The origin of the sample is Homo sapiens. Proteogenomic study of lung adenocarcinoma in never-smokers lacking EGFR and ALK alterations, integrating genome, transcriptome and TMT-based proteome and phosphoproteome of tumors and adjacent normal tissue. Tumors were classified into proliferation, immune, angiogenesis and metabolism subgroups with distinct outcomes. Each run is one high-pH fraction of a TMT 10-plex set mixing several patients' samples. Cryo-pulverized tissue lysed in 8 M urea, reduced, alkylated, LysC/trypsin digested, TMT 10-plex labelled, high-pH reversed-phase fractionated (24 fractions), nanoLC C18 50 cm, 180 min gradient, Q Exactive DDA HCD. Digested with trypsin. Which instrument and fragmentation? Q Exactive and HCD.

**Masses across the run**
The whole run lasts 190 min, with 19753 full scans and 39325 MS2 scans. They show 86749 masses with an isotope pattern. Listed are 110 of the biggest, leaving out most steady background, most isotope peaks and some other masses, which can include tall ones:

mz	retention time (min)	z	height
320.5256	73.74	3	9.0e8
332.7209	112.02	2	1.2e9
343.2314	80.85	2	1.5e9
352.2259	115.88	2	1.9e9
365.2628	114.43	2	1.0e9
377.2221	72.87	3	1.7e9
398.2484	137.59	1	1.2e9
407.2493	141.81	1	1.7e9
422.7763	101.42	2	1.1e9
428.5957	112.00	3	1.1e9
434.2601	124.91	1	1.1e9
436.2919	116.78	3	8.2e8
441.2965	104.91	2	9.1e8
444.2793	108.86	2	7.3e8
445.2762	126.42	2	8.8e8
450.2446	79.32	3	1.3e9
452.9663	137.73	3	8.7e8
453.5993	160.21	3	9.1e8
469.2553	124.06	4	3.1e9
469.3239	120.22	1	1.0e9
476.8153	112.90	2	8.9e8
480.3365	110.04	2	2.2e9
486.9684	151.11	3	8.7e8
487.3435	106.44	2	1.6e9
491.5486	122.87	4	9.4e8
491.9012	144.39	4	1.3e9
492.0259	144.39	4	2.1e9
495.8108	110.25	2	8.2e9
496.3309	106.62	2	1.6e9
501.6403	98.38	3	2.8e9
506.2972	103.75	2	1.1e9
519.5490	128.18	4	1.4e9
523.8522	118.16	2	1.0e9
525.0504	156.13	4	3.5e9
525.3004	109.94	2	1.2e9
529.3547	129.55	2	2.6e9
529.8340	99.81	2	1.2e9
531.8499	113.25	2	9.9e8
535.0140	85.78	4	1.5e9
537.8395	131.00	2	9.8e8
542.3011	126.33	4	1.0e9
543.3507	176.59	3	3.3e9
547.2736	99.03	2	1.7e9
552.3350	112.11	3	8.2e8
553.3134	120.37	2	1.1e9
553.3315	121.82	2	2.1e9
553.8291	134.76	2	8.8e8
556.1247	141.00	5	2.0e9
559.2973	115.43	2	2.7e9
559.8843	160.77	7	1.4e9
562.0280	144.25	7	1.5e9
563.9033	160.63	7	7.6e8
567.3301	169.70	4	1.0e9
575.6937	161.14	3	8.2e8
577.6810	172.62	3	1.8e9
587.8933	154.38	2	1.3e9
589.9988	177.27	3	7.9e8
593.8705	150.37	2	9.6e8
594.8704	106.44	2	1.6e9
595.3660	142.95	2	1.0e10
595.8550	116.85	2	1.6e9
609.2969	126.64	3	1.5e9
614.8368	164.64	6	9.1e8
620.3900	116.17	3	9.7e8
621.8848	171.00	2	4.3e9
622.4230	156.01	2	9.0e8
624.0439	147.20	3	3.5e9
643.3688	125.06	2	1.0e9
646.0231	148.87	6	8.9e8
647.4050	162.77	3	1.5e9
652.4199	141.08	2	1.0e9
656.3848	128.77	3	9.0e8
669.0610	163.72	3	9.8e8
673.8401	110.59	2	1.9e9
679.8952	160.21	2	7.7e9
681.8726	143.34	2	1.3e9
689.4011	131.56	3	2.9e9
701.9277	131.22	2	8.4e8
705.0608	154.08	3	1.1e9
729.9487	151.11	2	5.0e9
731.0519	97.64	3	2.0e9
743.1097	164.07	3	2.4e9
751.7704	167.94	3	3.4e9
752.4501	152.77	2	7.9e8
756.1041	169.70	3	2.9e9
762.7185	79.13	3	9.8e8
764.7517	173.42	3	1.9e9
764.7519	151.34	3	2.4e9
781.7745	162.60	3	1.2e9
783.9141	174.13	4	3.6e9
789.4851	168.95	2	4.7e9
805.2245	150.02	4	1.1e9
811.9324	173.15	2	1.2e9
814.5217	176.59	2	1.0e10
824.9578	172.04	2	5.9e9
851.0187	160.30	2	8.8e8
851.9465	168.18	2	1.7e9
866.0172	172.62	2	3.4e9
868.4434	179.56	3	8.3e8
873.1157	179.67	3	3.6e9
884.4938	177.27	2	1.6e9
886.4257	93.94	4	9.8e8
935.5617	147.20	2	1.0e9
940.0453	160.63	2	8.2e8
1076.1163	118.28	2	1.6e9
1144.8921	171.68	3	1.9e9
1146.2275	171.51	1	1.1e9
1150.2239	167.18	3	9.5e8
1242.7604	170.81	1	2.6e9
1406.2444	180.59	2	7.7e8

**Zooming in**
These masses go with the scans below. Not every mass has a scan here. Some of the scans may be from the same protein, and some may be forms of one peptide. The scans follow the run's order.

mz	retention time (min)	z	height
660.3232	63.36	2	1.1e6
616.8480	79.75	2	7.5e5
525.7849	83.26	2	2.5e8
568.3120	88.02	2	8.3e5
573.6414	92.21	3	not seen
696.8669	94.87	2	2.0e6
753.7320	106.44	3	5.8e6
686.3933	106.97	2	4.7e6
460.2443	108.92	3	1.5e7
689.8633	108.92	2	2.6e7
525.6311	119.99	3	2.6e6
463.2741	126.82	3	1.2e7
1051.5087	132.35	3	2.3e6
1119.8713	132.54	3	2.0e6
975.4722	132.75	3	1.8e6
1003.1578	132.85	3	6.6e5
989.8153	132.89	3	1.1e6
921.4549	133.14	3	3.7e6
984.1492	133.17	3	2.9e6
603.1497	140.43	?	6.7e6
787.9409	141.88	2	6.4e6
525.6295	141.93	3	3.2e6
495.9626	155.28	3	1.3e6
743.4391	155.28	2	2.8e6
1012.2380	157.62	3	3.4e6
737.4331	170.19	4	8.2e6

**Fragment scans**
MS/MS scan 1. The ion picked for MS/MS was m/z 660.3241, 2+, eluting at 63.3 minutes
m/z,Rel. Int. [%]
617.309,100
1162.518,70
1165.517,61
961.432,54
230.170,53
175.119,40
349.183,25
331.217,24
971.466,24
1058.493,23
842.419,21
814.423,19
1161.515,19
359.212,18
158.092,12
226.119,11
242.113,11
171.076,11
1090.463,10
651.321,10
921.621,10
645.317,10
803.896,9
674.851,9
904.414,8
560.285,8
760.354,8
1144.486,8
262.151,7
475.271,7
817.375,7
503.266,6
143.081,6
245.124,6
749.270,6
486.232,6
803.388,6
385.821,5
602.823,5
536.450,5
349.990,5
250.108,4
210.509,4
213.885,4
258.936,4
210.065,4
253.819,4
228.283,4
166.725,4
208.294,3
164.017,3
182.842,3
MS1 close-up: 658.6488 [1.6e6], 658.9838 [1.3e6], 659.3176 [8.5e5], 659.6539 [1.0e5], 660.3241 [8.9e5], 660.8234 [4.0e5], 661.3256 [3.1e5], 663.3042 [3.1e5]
Peak annotations:
m/z 175.12: y1
m/z 262.15: y2
m/z 349.18: y3
m/z 760.35: y7
m/z 817.38: y8
m/z 904.41: y9
m/z 961.43: y10
m/z 359.21: b1
m/z 503.27: b3
m/z 560.29: b4
m/z 617.31: b5
m/z 842.42: b7
m/z 971.47: b8
m/z 1058.49: b9
m/z 158.09: y1-NH3
m/z 245.12: y2-NH3
m/z 331.22: a1
m/z 475.27: a3
m/z 814.42: a7
m/z 651.32: p-H2O^2
m/z 226.12: internal PQ
m/z 230.17: intact tag
Ranking:
  [TMT6plex]-EGSGGPQESSR: 99%
Source protein: Serine/threonine-protein kinase PAK 4 (PAK4, O96013)

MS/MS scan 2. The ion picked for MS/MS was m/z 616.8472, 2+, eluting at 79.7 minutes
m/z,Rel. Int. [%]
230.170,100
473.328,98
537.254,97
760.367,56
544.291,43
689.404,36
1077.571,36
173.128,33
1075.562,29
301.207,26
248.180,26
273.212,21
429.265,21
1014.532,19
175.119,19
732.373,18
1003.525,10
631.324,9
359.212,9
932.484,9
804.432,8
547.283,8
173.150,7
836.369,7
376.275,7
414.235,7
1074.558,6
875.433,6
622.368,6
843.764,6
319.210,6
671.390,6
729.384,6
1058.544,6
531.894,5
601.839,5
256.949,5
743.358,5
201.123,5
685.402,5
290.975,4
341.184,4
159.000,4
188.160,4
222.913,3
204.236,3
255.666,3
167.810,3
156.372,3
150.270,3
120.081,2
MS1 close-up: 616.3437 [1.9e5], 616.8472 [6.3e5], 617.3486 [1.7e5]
Peak annotations:
m/z 376.28: y1
m/z 473.33: y2
m/z 689.40: y4
m/z 804.43: y5
m/z 932.48: y6
m/z 301.21: b1
m/z 429.27: b2
m/z 544.29: b3
m/z 631.32: b4
m/z 760.37: b5
m/z 671.39: y4-H2O
m/z 273.21: a1
m/z 732.37: a5
m/z 230.17: intact tag
Ranking:
  [TMT6plex]-AQDSEPK[TMT6plex]: 99%
Source protein: Tensin-1 (TNS1, Q9HBL0)

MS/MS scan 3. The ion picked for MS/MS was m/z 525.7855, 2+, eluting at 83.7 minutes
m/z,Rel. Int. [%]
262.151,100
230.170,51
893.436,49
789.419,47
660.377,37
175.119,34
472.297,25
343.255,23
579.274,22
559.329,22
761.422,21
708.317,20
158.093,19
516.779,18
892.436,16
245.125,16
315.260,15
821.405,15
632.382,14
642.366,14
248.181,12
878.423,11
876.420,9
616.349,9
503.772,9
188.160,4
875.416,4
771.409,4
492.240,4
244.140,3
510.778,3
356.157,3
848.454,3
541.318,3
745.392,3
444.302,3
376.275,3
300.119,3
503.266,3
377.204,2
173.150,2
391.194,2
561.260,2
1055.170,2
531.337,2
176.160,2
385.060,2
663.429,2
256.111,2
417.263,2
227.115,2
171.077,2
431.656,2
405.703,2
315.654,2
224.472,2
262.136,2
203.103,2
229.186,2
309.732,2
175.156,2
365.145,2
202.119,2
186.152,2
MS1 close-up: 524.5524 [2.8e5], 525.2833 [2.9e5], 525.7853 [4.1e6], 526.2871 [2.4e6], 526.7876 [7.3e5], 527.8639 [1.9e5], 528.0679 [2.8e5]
Peak annotations:
m/z 175.12: y1
m/z 262.15: y2
m/z 391.19: y3
m/z 492.24: y4
m/z 579.27: y5
m/z 708.32: y6
m/z 343.26: b1
m/z 472.30: b2
m/z 559.33: b3
m/z 660.38: b4
m/z 789.42: b5
m/z 158.09: y1-NH3
m/z 244.14: y2-H2O
m/z 245.13: y2-NH3
m/z 561.26: y5-H2O
m/z 541.32: b3-H2O
m/z 642.37: b4-H2O
m/z 771.41: b5-H2O
m/z 315.26: a1
m/z 444.30: a2
m/z 531.34: a3
m/z 632.38: a4
m/z 761.42: a5
m/z 516.78: p-H2O^2
m/z 230.17: intact tag
Ranking:
  [TMT6plex]-LESTESR: 99%
Source protein: Prelamin-A/C (LMNA, P02545)

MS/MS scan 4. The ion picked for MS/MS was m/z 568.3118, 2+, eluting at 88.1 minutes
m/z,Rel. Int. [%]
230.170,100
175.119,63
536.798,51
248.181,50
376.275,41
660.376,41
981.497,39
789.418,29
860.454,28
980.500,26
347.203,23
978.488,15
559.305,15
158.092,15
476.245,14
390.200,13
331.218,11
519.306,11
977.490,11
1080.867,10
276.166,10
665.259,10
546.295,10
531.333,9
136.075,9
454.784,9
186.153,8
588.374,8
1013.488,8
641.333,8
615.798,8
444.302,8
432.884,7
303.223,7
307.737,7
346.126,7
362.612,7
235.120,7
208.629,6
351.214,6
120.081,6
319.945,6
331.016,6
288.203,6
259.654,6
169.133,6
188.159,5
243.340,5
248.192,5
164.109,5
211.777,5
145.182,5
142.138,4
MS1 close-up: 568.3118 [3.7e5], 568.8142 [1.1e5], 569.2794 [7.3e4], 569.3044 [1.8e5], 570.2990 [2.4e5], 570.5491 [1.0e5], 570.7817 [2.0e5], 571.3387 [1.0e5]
Peak annotations:
m/z 175.12: y1
m/z 276.17: y2
m/z 347.20: y3
m/z 476.25: y4
m/z 331.22: b1
m/z 444.30: b2
m/z 531.33: b3
m/z 660.38: b4
m/z 789.42: b5
m/z 860.45: b6
m/z 158.09: y1-NH3
m/z 303.22: a1
m/z 559.31: p-H2O^2
m/z 346.13: internal SEE
m/z 230.17: intact tag
Ranking:
  [TMT6plex]-TLSEEATR: 99%
Source protein: Rootletin (CROCC, Q5TZA2)

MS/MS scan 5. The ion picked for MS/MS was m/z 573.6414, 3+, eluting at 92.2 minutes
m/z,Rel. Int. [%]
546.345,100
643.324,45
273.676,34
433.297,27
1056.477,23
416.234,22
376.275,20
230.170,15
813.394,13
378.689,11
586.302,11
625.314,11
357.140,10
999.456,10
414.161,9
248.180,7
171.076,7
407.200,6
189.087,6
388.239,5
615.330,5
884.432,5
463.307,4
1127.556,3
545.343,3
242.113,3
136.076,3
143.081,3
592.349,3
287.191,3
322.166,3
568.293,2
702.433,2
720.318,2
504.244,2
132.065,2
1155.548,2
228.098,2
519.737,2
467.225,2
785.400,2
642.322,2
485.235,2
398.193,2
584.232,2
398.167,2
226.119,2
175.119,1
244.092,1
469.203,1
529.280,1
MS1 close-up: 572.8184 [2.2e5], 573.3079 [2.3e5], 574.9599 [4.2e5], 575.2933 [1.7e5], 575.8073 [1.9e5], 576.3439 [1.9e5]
Peak annotations: nothing assigned
Ranking: unknown

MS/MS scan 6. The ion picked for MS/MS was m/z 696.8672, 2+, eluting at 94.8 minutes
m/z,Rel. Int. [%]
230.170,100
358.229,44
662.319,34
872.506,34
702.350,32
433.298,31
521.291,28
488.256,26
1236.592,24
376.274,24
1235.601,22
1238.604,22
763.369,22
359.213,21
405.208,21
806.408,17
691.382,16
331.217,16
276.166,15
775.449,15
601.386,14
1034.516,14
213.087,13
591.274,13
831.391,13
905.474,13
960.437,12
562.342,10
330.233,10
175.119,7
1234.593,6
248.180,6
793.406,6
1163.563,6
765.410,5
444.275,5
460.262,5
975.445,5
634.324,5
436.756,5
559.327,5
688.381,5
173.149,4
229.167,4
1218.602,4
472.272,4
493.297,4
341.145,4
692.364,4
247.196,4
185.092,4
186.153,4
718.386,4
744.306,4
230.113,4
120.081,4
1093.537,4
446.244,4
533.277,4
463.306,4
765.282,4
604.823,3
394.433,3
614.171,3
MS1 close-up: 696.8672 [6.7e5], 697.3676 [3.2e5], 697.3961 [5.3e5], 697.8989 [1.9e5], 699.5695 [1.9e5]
Peak annotations:
m/z 376.27: y1
m/z 433.30: y2
m/z 562.34: y3
m/z 691.38: y4
m/z 806.41: y5
m/z 905.47: y6
m/z 1034.52: y7
m/z 359.21: b1
m/z 488.26: b2
m/z 702.35: b4
m/z 831.39: b5
m/z 960.44: b6
m/z 331.22: a1
m/z 460.26: a2
m/z 559.33: a3
m/z 230.17: intact tag
Ranking:
  [TMT6plex]-EEVDEEGK[TMT6plex]: 99%
Source protein: Prelamin-A/C (LMNA, P02545)

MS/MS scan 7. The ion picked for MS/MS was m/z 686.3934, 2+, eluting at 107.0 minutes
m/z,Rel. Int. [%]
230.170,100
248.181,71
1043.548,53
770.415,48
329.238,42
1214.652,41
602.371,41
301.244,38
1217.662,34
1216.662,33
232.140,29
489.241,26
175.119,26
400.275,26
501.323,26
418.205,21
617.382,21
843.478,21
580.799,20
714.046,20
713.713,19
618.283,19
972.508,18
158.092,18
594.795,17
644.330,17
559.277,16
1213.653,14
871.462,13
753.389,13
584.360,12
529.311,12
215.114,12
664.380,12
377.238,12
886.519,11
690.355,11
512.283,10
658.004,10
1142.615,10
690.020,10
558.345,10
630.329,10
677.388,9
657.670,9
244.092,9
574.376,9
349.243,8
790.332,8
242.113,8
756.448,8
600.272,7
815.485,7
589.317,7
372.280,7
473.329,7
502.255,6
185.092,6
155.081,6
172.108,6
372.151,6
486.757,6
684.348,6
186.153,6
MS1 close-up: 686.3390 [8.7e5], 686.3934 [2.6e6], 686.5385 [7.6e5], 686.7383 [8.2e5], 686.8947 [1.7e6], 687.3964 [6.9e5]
Peak annotations:
m/z 175.12: y1
m/z 232.14: y2
m/z 529.31: y5
m/z 770.42: y8
m/z 871.46: y9
m/z 972.51: y10
m/z 486.76: y10^2
m/z 1043.55: y11
m/z 329.24: b1
m/z 400.28: b2
m/z 501.32: b3
m/z 602.37: b4
m/z 756.45: b6
m/z 843.48: b7
m/z 158.09: y1-NH3
m/z 215.11: y2-NH3
m/z 512.28: y5-NH3
m/z 753.39: y8-NH3
m/z 584.36: b4-H2O
m/z 301.24: a1
m/z 372.28: a2
m/z 473.33: a3
m/z 574.38: a4
m/z 815.49: a7
m/z 677.39: p-H2O^2
m/z 155.08: internal PG
m/z 185.09: internal SP
m/z 242.11: internal PGS
m/z 230.17: intact tag
Ranking:
  [TMT6plex]-VATTPGSPSLGR: 99%
Source protein: Tensin-1 (TNS1, Q9HBL0)

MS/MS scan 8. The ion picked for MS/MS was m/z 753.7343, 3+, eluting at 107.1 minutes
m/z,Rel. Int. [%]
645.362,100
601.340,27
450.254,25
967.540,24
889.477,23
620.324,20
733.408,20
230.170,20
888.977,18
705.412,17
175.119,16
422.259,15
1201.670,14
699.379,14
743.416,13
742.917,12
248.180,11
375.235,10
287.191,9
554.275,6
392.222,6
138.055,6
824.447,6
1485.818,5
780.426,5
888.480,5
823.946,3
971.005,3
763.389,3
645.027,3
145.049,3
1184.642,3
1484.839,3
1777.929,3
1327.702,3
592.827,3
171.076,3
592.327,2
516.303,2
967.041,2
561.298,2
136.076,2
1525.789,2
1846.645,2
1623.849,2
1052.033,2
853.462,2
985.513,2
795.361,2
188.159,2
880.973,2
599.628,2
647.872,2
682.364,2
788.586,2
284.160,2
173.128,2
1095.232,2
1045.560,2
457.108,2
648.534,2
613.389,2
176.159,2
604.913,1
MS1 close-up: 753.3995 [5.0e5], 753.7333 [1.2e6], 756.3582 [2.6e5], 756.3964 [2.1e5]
Peak annotations: nothing assigned
Ranking: unassigned

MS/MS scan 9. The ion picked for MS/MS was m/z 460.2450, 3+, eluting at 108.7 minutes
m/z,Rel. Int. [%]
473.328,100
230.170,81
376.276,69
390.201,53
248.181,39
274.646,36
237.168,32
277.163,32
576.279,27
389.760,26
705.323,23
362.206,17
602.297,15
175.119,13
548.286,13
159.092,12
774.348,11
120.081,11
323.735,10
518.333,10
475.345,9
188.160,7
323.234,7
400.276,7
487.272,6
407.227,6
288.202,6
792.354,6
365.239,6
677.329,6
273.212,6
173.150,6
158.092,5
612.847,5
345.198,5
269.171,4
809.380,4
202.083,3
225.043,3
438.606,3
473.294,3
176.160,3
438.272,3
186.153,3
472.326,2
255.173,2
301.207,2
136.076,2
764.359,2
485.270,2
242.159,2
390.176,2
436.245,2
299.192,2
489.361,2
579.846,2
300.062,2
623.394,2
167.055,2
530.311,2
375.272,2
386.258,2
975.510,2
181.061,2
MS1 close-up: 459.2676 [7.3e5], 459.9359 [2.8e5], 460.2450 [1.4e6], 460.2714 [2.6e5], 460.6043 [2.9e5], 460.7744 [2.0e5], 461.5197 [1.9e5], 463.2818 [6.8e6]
Peak annotations:
m/z 376.28: y1
m/z 473.33: y2
m/z 237.17: y2^2
m/z 390.20: b1
m/z 576.28: b2
m/z 705.32: b3
m/z 792.35: b4
m/z 774.35: b4-H2O
m/z 362.21: a1
m/z 548.29: a2
m/z 677.33: a3
m/z 764.36: a4
m/z 202.08: internal SN
m/z 159.09: imm W
m/z 230.17: intact tag
Ranking:
  [TMT6plex]-C[Carbamidomethyl]WESNPK[TMT6plex]: 98%
Source protein: Beta-hexosaminidase subunit beta (HEXB, P07686)

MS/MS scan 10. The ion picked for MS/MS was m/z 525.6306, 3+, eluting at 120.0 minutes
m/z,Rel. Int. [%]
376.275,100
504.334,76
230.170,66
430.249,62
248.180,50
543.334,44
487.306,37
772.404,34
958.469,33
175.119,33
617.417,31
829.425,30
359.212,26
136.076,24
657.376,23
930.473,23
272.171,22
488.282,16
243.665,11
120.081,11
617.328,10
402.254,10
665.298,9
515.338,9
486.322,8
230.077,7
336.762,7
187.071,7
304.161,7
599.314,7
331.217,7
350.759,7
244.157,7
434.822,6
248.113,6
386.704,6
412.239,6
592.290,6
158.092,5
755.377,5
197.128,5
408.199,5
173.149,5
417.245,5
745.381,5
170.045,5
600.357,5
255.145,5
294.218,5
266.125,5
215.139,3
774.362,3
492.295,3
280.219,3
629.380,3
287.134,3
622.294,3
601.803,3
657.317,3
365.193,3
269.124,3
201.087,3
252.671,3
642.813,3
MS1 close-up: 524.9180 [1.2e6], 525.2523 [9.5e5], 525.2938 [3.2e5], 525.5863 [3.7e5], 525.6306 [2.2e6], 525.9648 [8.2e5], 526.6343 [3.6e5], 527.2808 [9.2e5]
Peak annotations:
m/z 376.28: y1
m/z 504.33: y2
m/z 252.67: y2^2
m/z 617.42: y3
m/z 359.21: b1
m/z 430.25: b2
m/z 543.33: b3
m/z 657.38: b4
m/z 772.40: b5
m/z 829.43: b6
m/z 958.47: b7
m/z 486.32: y2-H2O
m/z 487.31: y2-NH3
m/z 244.16: y2-NH3^2
m/z 412.24: b2-H2O
m/z 755.38: b5-NH3
m/z 331.22: a1
m/z 402.25: a2
m/z 515.34: a3
m/z 629.38: a4
m/z 930.47: a7
m/z 187.07: internal GE
m/z 230.08: internal ND
m/z 230.17: intact tag
Ranking:
  [TMT6plex]-EALNDGELQK[TMT6plex]: 99%
Source protein: Hsc70-interacting protein (ST13, P50502) (or a close relative)

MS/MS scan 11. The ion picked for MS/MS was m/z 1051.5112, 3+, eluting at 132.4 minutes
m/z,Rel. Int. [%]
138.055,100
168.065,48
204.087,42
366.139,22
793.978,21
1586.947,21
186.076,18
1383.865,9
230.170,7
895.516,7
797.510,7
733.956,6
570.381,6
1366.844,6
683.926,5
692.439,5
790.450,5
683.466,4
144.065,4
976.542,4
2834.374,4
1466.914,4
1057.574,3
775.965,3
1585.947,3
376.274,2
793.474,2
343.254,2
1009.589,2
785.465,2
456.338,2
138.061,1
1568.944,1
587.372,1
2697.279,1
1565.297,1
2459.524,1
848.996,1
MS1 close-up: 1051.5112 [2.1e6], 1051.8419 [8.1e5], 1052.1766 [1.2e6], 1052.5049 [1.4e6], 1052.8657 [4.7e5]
Peak annotations:
m/z 376.27: y1
m/z 587.37: y3
m/z 343.25: b1
m/z 456.34: b2
m/z 570.38: b3
m/z 683.47: b4
m/z 797.51: b5
m/z 138.06: ox HexNAc fragment
m/z 144.07: ox HexNAc fragment
m/z 168.07: ox HexNAc-2H2O
m/z 186.08: ox HexNAc-H2O
m/z 204.09: ox HexNAc
m/z 366.14: ox HexHexNAc
m/z 692.44: Y0^2
m/z 793.98: Y1^2
m/z 895.52: Y2^2
m/z 976.54: Y3^2
m/z 1057.57: Y4^2
m/z 1383.87: Y0
m/z 1586.95: Y1
m/z 230.17: intact tag
Ranking:
  [TMT6plex]-LLNINPNK[TMT6plex] with an N-glycan of about 1769 Da, composition not settled: 90%
Source protein: Lysosome-associated membrane glycoprotein 1 (LAMP1, P11279)

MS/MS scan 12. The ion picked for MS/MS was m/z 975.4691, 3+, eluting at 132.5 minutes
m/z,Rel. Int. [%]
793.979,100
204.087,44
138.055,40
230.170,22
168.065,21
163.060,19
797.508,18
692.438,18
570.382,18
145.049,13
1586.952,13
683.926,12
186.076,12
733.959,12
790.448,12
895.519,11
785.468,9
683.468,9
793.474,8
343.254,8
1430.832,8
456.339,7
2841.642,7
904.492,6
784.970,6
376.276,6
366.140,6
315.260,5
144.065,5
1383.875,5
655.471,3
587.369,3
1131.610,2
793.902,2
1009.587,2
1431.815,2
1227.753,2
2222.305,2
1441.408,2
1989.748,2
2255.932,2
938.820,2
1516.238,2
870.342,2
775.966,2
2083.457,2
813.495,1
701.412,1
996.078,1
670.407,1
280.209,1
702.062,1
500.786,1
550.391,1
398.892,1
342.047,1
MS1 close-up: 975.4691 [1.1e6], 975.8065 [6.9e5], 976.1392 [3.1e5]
Peak annotations:
m/z 376.28: y1
m/z 587.37: y3
m/z 701.41: y4
m/z 343.25: b1
m/z 456.34: b2
m/z 570.38: b3
m/z 683.47: b4
m/z 797.51: b5
m/z 315.26: a1
m/z 655.47: a4
m/z 138.06: ox HexNAc fragment
m/z 144.07: ox HexNAc fragment
m/z 168.07: ox HexNAc-2H2O
m/z 186.08: ox HexNAc-H2O
m/z 204.09: ox HexNAc
m/z 366.14: ox HexHexNAc
m/z 692.44: Y0^2
m/z 793.98: Y1^2
m/z 895.52: Y2^2
m/z 1383.88: Y0
m/z 1586.95: Y1
m/z 230.17: intact tag
Ranking:
  [TMT6plex]-LLNINPN[Glycan:HexNAc2Hex7]K[TMT6plex]: 90%
Source protein: Lysosome-associated membrane glycoprotein 1 (LAMP1, P11279)

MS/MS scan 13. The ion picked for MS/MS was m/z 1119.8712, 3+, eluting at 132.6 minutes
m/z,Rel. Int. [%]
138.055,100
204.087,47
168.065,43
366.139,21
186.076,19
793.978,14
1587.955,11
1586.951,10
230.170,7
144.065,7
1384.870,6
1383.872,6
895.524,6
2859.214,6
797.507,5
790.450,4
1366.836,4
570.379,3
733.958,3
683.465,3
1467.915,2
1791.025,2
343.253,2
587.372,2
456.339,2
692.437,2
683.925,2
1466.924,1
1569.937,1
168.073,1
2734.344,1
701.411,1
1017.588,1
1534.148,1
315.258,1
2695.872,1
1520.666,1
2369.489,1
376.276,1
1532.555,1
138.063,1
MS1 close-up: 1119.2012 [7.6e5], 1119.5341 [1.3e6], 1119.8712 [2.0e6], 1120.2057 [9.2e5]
Peak annotations:
m/z 376.28: y1
m/z 587.37: y3
m/z 701.41: y4
m/z 343.25: b1
m/z 456.34: b2
m/z 570.38: b3
m/z 683.47: b4
m/z 797.51: b5
m/z 315.26: a1
m/z 138.06: ox HexNAc fragment
m/z 144.07: ox HexNAc fragment
m/z 168.07: ox HexNAc-2H2O
m/z 186.08: ox HexNAc-H2O
m/z 204.09: ox HexNAc
m/z 366.14: ox HexHexNAc
m/z 692.44: Y0^2
m/z 793.98: Y1^2
m/z 895.52: Y2^2
m/z 1383.87: Y0
m/z 1586.95: Y1
m/z 230.17: intact tag
m/z 1384.87: Y0+i
m/z 1587.96: Y1+i
Ranking:
  [TMT6plex]-LLNINPNK[TMT6plex] plus an N-glycan near 1972 Da; its composition is open, taking the precursor as the M+2 isotope peak: 90%
Source protein: Lysosome-associated membrane glycoprotein 1 (LAMP1, P11279)

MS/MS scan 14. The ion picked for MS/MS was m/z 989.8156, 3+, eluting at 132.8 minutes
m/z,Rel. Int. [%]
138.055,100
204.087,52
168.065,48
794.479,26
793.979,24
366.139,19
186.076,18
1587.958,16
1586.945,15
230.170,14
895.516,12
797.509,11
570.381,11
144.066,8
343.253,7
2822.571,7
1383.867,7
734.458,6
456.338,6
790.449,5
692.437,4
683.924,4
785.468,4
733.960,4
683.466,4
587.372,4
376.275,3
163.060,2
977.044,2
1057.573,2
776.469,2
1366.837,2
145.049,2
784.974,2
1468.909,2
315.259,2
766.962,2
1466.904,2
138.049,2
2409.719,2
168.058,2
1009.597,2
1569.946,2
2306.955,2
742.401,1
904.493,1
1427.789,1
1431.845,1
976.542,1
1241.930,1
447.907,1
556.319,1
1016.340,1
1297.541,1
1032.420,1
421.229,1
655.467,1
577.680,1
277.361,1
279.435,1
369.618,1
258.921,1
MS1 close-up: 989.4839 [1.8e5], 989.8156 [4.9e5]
Peak annotations:
m/z 376.28: y1
m/z 587.37: y3
m/z 343.25: b1
m/z 456.34: b2
m/z 570.38: b3
m/z 683.47: b4
m/z 797.51: b5
m/z 315.26: a1
m/z 655.47: a4
m/z 138.06: ox HexNAc fragment
m/z 144.07: ox HexNAc fragment
m/z 168.07: ox HexNAc-2H2O
m/z 186.08: ox HexNAc-H2O
m/z 204.09: ox HexNAc
m/z 366.14: ox HexHexNAc
m/z 692.44: Y0^2
m/z 793.98: Y1^2
m/z 895.52: Y2^2
m/z 976.54: Y3^2
m/z 1057.57: Y4^2
m/z 1383.87: Y0
m/z 1586.95: Y1
m/z 230.17: intact tag
m/z 794.48: Y1^2+i
m/z 977.04: Y3^2+i
m/z 1587.96: Y1+i
Ranking:
  [TMT6plex]-LLNINPN[Glycan:HexNAc3Hex6]K[TMT6plex] with an M+2 precursor: 90%
Source protein: Lysosome-associated membrane glycoprotein 1 (LAMP1, P11279)

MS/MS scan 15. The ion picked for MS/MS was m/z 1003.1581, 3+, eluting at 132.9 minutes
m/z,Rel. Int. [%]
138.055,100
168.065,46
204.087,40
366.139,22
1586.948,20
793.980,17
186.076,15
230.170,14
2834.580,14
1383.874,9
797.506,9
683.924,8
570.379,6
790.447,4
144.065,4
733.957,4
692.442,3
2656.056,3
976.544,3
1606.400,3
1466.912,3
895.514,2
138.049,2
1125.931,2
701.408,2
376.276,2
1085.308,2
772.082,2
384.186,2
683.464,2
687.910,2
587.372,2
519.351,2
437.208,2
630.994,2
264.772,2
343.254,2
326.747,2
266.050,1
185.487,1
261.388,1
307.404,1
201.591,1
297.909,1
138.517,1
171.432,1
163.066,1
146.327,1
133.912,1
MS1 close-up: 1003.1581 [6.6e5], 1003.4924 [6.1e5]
Peak annotations:
m/z 376.28: y1
m/z 587.37: y3
m/z 701.41: y4
m/z 343.25: b1
m/z 570.38: b3
m/z 683.46: b4
m/z 797.51: b5
m/z 138.06: ox HexNAc fragment
m/z 144.07: ox HexNAc fragment
m/z 168.07: ox HexNAc-2H2O
m/z 186.08: ox HexNAc-H2O
m/z 204.09: ox HexNAc
m/z 366.14: ox HexHexNAc
m/z 692.44: Y0^2
m/z 793.98: Y1^2
m/z 895.51: Y2^2
m/z 976.54: Y3^2
m/z 1383.87: Y0
m/z 1586.95: Y1
m/z 230.17: intact tag
Ranking:
  [TMT6plex]-LLNINPN[Glycan:HexNAc4Hex5]K[TMT6plex] with an M+1 precursor: 90%
Source protein: Lysosome-associated membrane glycoprotein 1 (LAMP1, P11279)

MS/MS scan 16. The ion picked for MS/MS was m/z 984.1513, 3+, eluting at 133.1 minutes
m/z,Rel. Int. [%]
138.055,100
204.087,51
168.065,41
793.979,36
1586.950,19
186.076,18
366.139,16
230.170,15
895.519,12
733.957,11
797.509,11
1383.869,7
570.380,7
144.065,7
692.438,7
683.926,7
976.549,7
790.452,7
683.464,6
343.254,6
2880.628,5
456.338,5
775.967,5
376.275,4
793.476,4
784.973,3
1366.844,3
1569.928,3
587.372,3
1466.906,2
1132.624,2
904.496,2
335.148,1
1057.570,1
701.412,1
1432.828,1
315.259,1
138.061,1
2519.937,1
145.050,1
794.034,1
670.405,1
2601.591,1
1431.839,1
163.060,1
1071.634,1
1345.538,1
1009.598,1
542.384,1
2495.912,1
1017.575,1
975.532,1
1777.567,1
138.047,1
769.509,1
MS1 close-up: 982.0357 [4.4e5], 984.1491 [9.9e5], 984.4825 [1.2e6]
Peak annotations:
m/z 376.28: y1
m/z 587.37: y3
m/z 701.41: y4
m/z 343.25: b1
m/z 456.34: b2
m/z 570.38: b3
m/z 683.46: b4
m/z 797.51: b5
m/z 315.26: a1
m/z 542.38: a3
m/z 769.51: a5
m/z 138.06: ox HexNAc fragment
m/z 144.07: ox HexNAc fragment
m/z 168.07: ox HexNAc-2H2O
m/z 186.08: ox HexNAc-H2O
m/z 204.09: ox HexNAc
m/z 366.14: ox HexHexNAc
m/z 692.44: Y0^2
m/z 793.98: Y1^2
m/z 895.52: Y2^2
m/z 976.55: Y3^2
m/z 1057.57: Y4^2
m/z 1383.87: Y0
m/z 1586.95: Y1
m/z 230.17: intact tag
Ranking:
  [TMT6plex]-LLNINPNK[TMT6plex], glycosylated (about 1566 Da of glycan, composition uncertain), taking the precursor as the M+1 isotope peak: 90%
Source protein: Lysosome-associated membrane glycoprotein 1 (LAMP1, P11279)

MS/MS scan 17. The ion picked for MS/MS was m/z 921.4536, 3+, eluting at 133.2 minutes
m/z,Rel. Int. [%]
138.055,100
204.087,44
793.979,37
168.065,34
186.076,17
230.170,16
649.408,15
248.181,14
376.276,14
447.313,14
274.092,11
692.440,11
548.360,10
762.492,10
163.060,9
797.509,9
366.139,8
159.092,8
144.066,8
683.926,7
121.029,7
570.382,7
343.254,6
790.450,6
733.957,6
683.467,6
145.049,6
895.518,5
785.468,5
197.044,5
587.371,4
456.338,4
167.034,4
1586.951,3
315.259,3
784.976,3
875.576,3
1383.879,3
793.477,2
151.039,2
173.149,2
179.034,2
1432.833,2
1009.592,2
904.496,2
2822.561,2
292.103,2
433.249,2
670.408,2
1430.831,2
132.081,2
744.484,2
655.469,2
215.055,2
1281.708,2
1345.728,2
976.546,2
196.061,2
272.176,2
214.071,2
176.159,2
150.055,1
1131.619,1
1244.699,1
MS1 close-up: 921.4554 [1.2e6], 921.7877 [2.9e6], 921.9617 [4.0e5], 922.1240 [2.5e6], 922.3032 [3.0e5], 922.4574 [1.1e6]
Peak annotations:
m/z 376.28: y1
m/z 587.37: y3
m/z 343.25: b1
m/z 456.34: b2
m/z 570.38: b3
m/z 683.47: b4
m/z 797.51: b5
m/z 315.26: a1
m/z 655.47: a4
m/z 138.06: ox HexNAc fragment
m/z 144.07: ox HexNAc fragment
m/z 168.07: ox HexNAc-2H2O
m/z 186.08: ox HexNAc-H2O
m/z 204.09: ox HexNAc
m/z 366.14: ox HexHexNAc
m/z 692.44: Y0^2
m/z 793.98: Y1^2
m/z 895.52: Y2^2
m/z 976.55: Y3^2
m/z 1383.88: Y0
m/z 1586.95: Y1
m/z 230.17: intact tag
Ranking:
  [TMT6plex]-LLNINPNK[TMT6plex] carrying about 1378 Da of N-glycan of unsettled composition: 90%
Source protein: Lysosome-associated membrane glycoprotein 1 (LAMP1, P11279)

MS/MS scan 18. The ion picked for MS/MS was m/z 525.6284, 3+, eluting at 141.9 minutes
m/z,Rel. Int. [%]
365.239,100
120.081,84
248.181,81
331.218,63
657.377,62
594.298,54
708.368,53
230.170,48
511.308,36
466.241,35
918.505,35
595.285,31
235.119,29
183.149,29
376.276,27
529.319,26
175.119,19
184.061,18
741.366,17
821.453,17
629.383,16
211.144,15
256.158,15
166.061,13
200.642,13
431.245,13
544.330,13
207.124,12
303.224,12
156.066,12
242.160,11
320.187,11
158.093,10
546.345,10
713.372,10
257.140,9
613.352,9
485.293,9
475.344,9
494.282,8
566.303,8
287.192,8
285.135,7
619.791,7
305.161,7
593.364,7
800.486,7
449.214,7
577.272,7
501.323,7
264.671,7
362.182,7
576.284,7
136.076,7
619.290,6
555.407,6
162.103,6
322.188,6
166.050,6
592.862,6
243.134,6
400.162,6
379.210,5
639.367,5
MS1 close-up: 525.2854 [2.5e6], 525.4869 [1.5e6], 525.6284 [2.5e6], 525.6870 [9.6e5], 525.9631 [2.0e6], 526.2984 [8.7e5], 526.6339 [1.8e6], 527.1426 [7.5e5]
Peak annotations:
m/z 175.12: y1
m/z 322.19: y2
m/z 379.21: y3
m/z 466.24: y4
m/z 595.29: y5
m/z 708.37: y6
m/z 821.45: y7
m/z 918.51: y8
m/z 331.22: b1
m/z 529.32: b3
m/z 657.38: b4
m/z 158.09: y1-NH3
m/z 305.16: y2-NH3
m/z 362.18: y3-NH3
m/z 449.21: y4-NH3
m/z 577.27: y5-H2O
m/z 511.31: b3-H2O
m/z 639.37: b4-H2O
m/z 303.22: a1
m/z 501.32: a3
m/z 629.38: a4
m/z 183.15: internal PL-CO
m/z 211.14: internal PL
m/z 243.13: internal LE
m/z 120.08: imm F
m/z 230.17: intact tag
Ranking:
  [TMT6plex]-TPTQPLLESGFR: 99%
Source protein: Tensin-1 (TNS1, Q9HBL0)

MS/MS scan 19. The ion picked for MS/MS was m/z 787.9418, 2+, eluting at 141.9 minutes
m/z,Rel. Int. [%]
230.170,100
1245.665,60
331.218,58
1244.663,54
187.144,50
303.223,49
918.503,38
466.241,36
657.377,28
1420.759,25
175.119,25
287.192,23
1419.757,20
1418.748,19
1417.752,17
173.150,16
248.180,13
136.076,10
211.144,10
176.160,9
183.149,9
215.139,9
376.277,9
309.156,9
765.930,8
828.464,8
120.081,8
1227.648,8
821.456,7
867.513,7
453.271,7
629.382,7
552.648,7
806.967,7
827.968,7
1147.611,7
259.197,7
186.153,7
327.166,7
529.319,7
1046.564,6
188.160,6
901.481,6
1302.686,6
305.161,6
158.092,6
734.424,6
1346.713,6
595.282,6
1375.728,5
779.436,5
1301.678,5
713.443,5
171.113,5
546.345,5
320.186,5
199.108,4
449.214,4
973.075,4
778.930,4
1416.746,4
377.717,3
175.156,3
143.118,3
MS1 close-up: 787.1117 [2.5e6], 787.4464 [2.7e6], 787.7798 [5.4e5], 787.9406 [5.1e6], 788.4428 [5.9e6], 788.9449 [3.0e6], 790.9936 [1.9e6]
Same neutral mass as scan 18, at another charge and at about the same time. Shared peaks include that scan's b1, b3, b4, y1, y4, y5, y7 and y8.
Peak annotations:
m/z 175.12: y1
m/z 466.24: y4
m/z 595.28: y5
m/z 821.46: y7
m/z 918.50: y8
m/z 1046.56: y9
m/z 1147.61: y10
m/z 1244.66: y11
m/z 331.22: b1
m/z 529.32: b3
m/z 657.38: b4
m/z 867.51: b6
m/z 158.09: y1-NH3
m/z 305.16: y2-NH3
m/z 449.21: y4-NH3
m/z 901.48: y8-NH3
m/z 303.22: a1
m/z 629.38: a4
m/z 778.93: p-H2O^2
m/z 171.11: internal PT-CO
m/z 183.15: internal PL-CO
m/z 199.11: internal PT
m/z 211.14: internal PL
m/z 309.16: internal PTQ-H2O
m/z 327.17: internal PTQ
m/z 453.27: internal PLLE
m/z 120.08: imm F
m/z 230.17: intact tag
m/z 779.44: p-H2O^2+i
m/z 1245.67: y11+i
Ranking:
  [TMT6plex]-TPTQPLLESGFR: 99%
Source protein: Tensin-1 (TNS1, Q9HBL0)

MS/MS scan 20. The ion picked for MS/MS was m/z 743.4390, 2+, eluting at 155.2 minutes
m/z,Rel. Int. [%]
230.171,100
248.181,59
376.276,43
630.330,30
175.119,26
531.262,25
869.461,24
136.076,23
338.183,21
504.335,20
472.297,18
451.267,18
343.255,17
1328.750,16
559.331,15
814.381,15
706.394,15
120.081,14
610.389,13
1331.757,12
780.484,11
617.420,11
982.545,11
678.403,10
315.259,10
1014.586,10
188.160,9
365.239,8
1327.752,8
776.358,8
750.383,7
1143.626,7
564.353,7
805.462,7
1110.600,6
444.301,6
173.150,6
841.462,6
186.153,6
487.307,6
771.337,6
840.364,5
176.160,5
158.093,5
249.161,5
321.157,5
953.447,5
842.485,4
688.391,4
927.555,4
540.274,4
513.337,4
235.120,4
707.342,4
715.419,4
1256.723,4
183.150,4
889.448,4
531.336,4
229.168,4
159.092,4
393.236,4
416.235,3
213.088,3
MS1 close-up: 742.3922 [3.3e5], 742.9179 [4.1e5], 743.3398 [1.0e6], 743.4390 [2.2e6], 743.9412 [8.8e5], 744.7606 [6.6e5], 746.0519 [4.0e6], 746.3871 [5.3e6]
Peak annotations:
m/z 376.28: y1
m/z 504.34: y2
m/z 617.42: y3
m/z 780.48: y4
m/z 927.56: y5
m/z 1014.59: y6
m/z 1143.63: y7
m/z 343.26: b1
m/z 472.30: b2
m/z 559.33: b3
m/z 706.39: b4
m/z 869.46: b5
m/z 982.55: b6
m/z 1110.60: b7
m/z 487.31: y2-NH3
m/z 688.39: b4-H2O
m/z 315.26: a1
m/z 444.30: a2
m/z 531.34: a3
m/z 678.40: a4
m/z 841.46: a5
m/z 120.08: imm F
m/z 136.08: imm Y
m/z 230.17: intact tag
Ranking:
  [TMT6plex]-LESFYIQK[TMT6plex]: 99%
Source protein: Beta-hexosaminidase subunit beta (HEXB, P07686)

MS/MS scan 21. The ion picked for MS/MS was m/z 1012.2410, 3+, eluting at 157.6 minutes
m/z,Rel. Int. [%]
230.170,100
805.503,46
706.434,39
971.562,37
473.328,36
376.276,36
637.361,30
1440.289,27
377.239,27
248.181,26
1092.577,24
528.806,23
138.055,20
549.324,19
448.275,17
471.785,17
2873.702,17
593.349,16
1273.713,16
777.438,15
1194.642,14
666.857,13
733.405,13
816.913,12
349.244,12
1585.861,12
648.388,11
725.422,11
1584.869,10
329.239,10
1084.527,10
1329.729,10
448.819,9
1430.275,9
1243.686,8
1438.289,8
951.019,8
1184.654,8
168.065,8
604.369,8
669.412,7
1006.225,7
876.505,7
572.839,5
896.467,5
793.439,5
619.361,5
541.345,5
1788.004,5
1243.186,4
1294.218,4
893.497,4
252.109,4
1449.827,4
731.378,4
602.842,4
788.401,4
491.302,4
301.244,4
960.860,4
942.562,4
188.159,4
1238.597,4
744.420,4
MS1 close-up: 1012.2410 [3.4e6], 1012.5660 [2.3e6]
Peak annotations:
m/z 376.28: y1
m/z 473.33: y2
m/z 604.37: y3
m/z 572.84: y8^2
m/z 1273.71: y9
m/z 637.36: y9^2
m/z 1584.87: y12
m/z 971.56: y13^2
m/z 1243.19: y18^2
m/z 377.24: b1
m/z 448.28: b2
m/z 549.32: b3
m/z 648.39: b4
m/z 777.44: b5
m/z 876.51: b6
m/z 1092.58: b8
m/z 1449.83: b9
m/z 725.42: b9^2
m/z 528.81: y7-NH3^2
m/z 1184.65: y17-H2O^2
m/z 349.24: a1
m/z 1006.23: p-NH3^3
m/z 669.41: internal DK[TMT6plex]PV
m/z 230.17: intact tag
m/z 1243.69: y18^2+i
m/z 1585.86: y12+i
Ranking:
  [TMT6plex]-FATVEVTDK[TMT6plex]PVDEALREAMPK[TMT6plex] with an M+1 precursor: 99%
Source protein: Heme-binding protein 1 (HEBP1, Q9NRV9)

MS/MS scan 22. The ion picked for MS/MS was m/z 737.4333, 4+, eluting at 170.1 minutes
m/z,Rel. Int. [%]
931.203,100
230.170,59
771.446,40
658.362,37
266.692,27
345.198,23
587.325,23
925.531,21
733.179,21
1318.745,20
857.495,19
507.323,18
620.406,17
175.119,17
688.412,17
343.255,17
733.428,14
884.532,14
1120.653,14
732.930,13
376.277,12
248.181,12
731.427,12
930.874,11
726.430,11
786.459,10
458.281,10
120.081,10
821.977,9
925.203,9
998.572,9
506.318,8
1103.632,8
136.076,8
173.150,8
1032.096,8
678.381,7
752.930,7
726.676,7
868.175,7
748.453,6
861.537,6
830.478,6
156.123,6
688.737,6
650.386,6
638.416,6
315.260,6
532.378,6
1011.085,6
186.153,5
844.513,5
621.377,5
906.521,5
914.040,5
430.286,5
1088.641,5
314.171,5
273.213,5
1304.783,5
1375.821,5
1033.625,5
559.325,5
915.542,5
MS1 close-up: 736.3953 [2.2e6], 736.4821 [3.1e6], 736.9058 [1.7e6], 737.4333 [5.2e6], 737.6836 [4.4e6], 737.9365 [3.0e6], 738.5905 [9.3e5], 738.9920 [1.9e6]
Peak annotations:
m/z 175.12: y1
m/z 532.38: y2
m/z 266.69: y2^2
m/z 748.45: y4
m/z 861.54: y5
m/z 1033.63: y7
m/z 1120.65: y8
m/z 1304.78: y10
m/z 1375.82: y11
m/z 688.41: y11^2
m/z 752.93: y12^2
m/z 621.38: y13^3
m/z 650.39: y14^3
m/z 1032.10: y15^2
m/z 1088.64: y16^2
m/z 830.48: y19^3
m/z 868.18: y20^3
m/z 345.20: b1
m/z 458.28: b2
m/z 587.33: b3
m/z 658.36: b4
m/z 771.45: b5
m/z 884.53: b6
m/z 998.57: b7
m/z 786.46: b10^2
m/z 821.98: b11^2
m/z 857.50: b12^2
m/z 914.04: b13^2
m/z 731.43: y4-NH3
m/z 844.51: y5-NH3
m/z 915.54: y6-NH3
m/z 1103.63: y8-NH3
m/z 430.29: a2
m/z 559.33: a3
m/z 732.93: p-H2O^4
m/z 733.18: p-NH3^4
m/z 314.17: internal LEA
m/z 230.17: intact tag
m/z 733.43: p-NH3^4+i
Ranking:
  [TMT6plex]-DLEALLNSK[TMT6plex]EAALSTALSEK[TMT6plex]R: 99%
Source protein: Prelamin-A/C (LMNA, P02545)

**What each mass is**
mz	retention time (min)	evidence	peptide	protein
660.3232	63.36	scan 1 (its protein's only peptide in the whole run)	[TMT6plex]-EGSGGPQESSR	PAK4 (rests on one peptide)
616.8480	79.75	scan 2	[TMT6plex]-AQDSEPK[TMT6plex]	TNS1
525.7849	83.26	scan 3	[TMT6plex]-LESTESR	LMNA
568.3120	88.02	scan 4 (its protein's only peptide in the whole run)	[TMT6plex]-TLSEEATR	CROCC (rests on one peptide)
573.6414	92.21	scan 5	not assigned	-
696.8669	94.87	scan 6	[TMT6plex]-EEVDEEGK[TMT6plex]	LMNA
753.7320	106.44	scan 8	not assigned	-
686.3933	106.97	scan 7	[TMT6plex]-VATTPGSPSLGR	TNS1
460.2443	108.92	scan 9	[TMT6plex]-C[Carbamidomethyl]WESNPK[TMT6plex]	HEXB
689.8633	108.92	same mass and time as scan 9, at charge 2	[TMT6plex]-C[Carbamidomethyl]WESNPK[TMT6plex]	HEXB
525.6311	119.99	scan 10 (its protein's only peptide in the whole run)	[TMT6plex]-EALNDGELQK[TMT6plex]	ST13 (or a close relative) (rests on one peptide)
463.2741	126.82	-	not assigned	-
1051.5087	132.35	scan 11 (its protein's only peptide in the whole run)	[TMT6plex]-LLNINPNK[TMT6plex] with an N-glycan of about 1769 Da, composition not settled	LAMP1 (rests on one peptide)
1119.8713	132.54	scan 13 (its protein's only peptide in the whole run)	[TMT6plex]-LLNINPNK[TMT6plex] carrying about 1972 Da of N-glycan of unsettled composition, taking the precursor as the M+2 isotope peak	LAMP1 (rests on one peptide)
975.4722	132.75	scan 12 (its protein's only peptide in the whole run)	[TMT6plex]-LLNINPN[Glycan:HexNAc2Hex7]K[TMT6plex]	LAMP1 (rests on one peptide)
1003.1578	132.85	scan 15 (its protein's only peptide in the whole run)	[TMT6plex]-LLNINPN[Glycan:HexNAc4Hex5]K[TMT6plex] with an M+1 precursor	LAMP1 (rests on one peptide)
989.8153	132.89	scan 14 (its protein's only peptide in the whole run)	[TMT6plex]-LLNINPN[Glycan:HexNAc3Hex6]K[TMT6plex] with an M+2 precursor	LAMP1 (rests on one peptide)
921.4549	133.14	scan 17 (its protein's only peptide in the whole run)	[TMT6plex]-LLNINPNK[TMT6plex] with an N-glycan of about 1378 Da, composition not settled	LAMP1 (rests on one peptide)
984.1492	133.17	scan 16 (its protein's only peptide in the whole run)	[TMT6plex]-LLNINPNK[TMT6plex] with an N-glycan of about 1566 Da, composition not settled, taking the precursor as the M+1 isotope peak	LAMP1 (rests on one peptide)
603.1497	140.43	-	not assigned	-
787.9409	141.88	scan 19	[TMT6plex]-TPTQPLLESGFR	TNS1
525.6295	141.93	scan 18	[TMT6plex]-TPTQPLLESGFR	TNS1
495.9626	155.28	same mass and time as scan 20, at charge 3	[TMT6plex]-LESFYIQK[TMT6plex]	HEXB
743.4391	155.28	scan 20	[TMT6plex]-LESFYIQK[TMT6plex]	HEXB
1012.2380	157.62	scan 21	[TMT6plex]-FATVEVTDK[TMT6plex]PVDEALREAMPK[TMT6plex] with an M+1 precursor	HEBP1
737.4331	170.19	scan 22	[TMT6plex]-DLEALLNSK[TMT6plex]EAALSTALSEK[TMT6plex]R	LMNA

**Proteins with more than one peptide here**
- Scans 2, 7, 18 and 19: 3 peptides of Tensin-1 (TNS1, Q9HBL0). These scans cover residues 1143-1149, 1209-1220 and 1367-1378 of its 1839 residues.
- Scans 3, 6 and 22: 3 peptides of Prelamin-A/C (LMNA, P02545). These scans cover residues 136-156, 421-427 and 443-450 of its 664 residues.
- Scans 9 and 20: 2 peptides of Beta-hexosaminidase subunit beta (HEXB, P07686). These scans cover residues 360-366 and 383-390 of its 556 residues.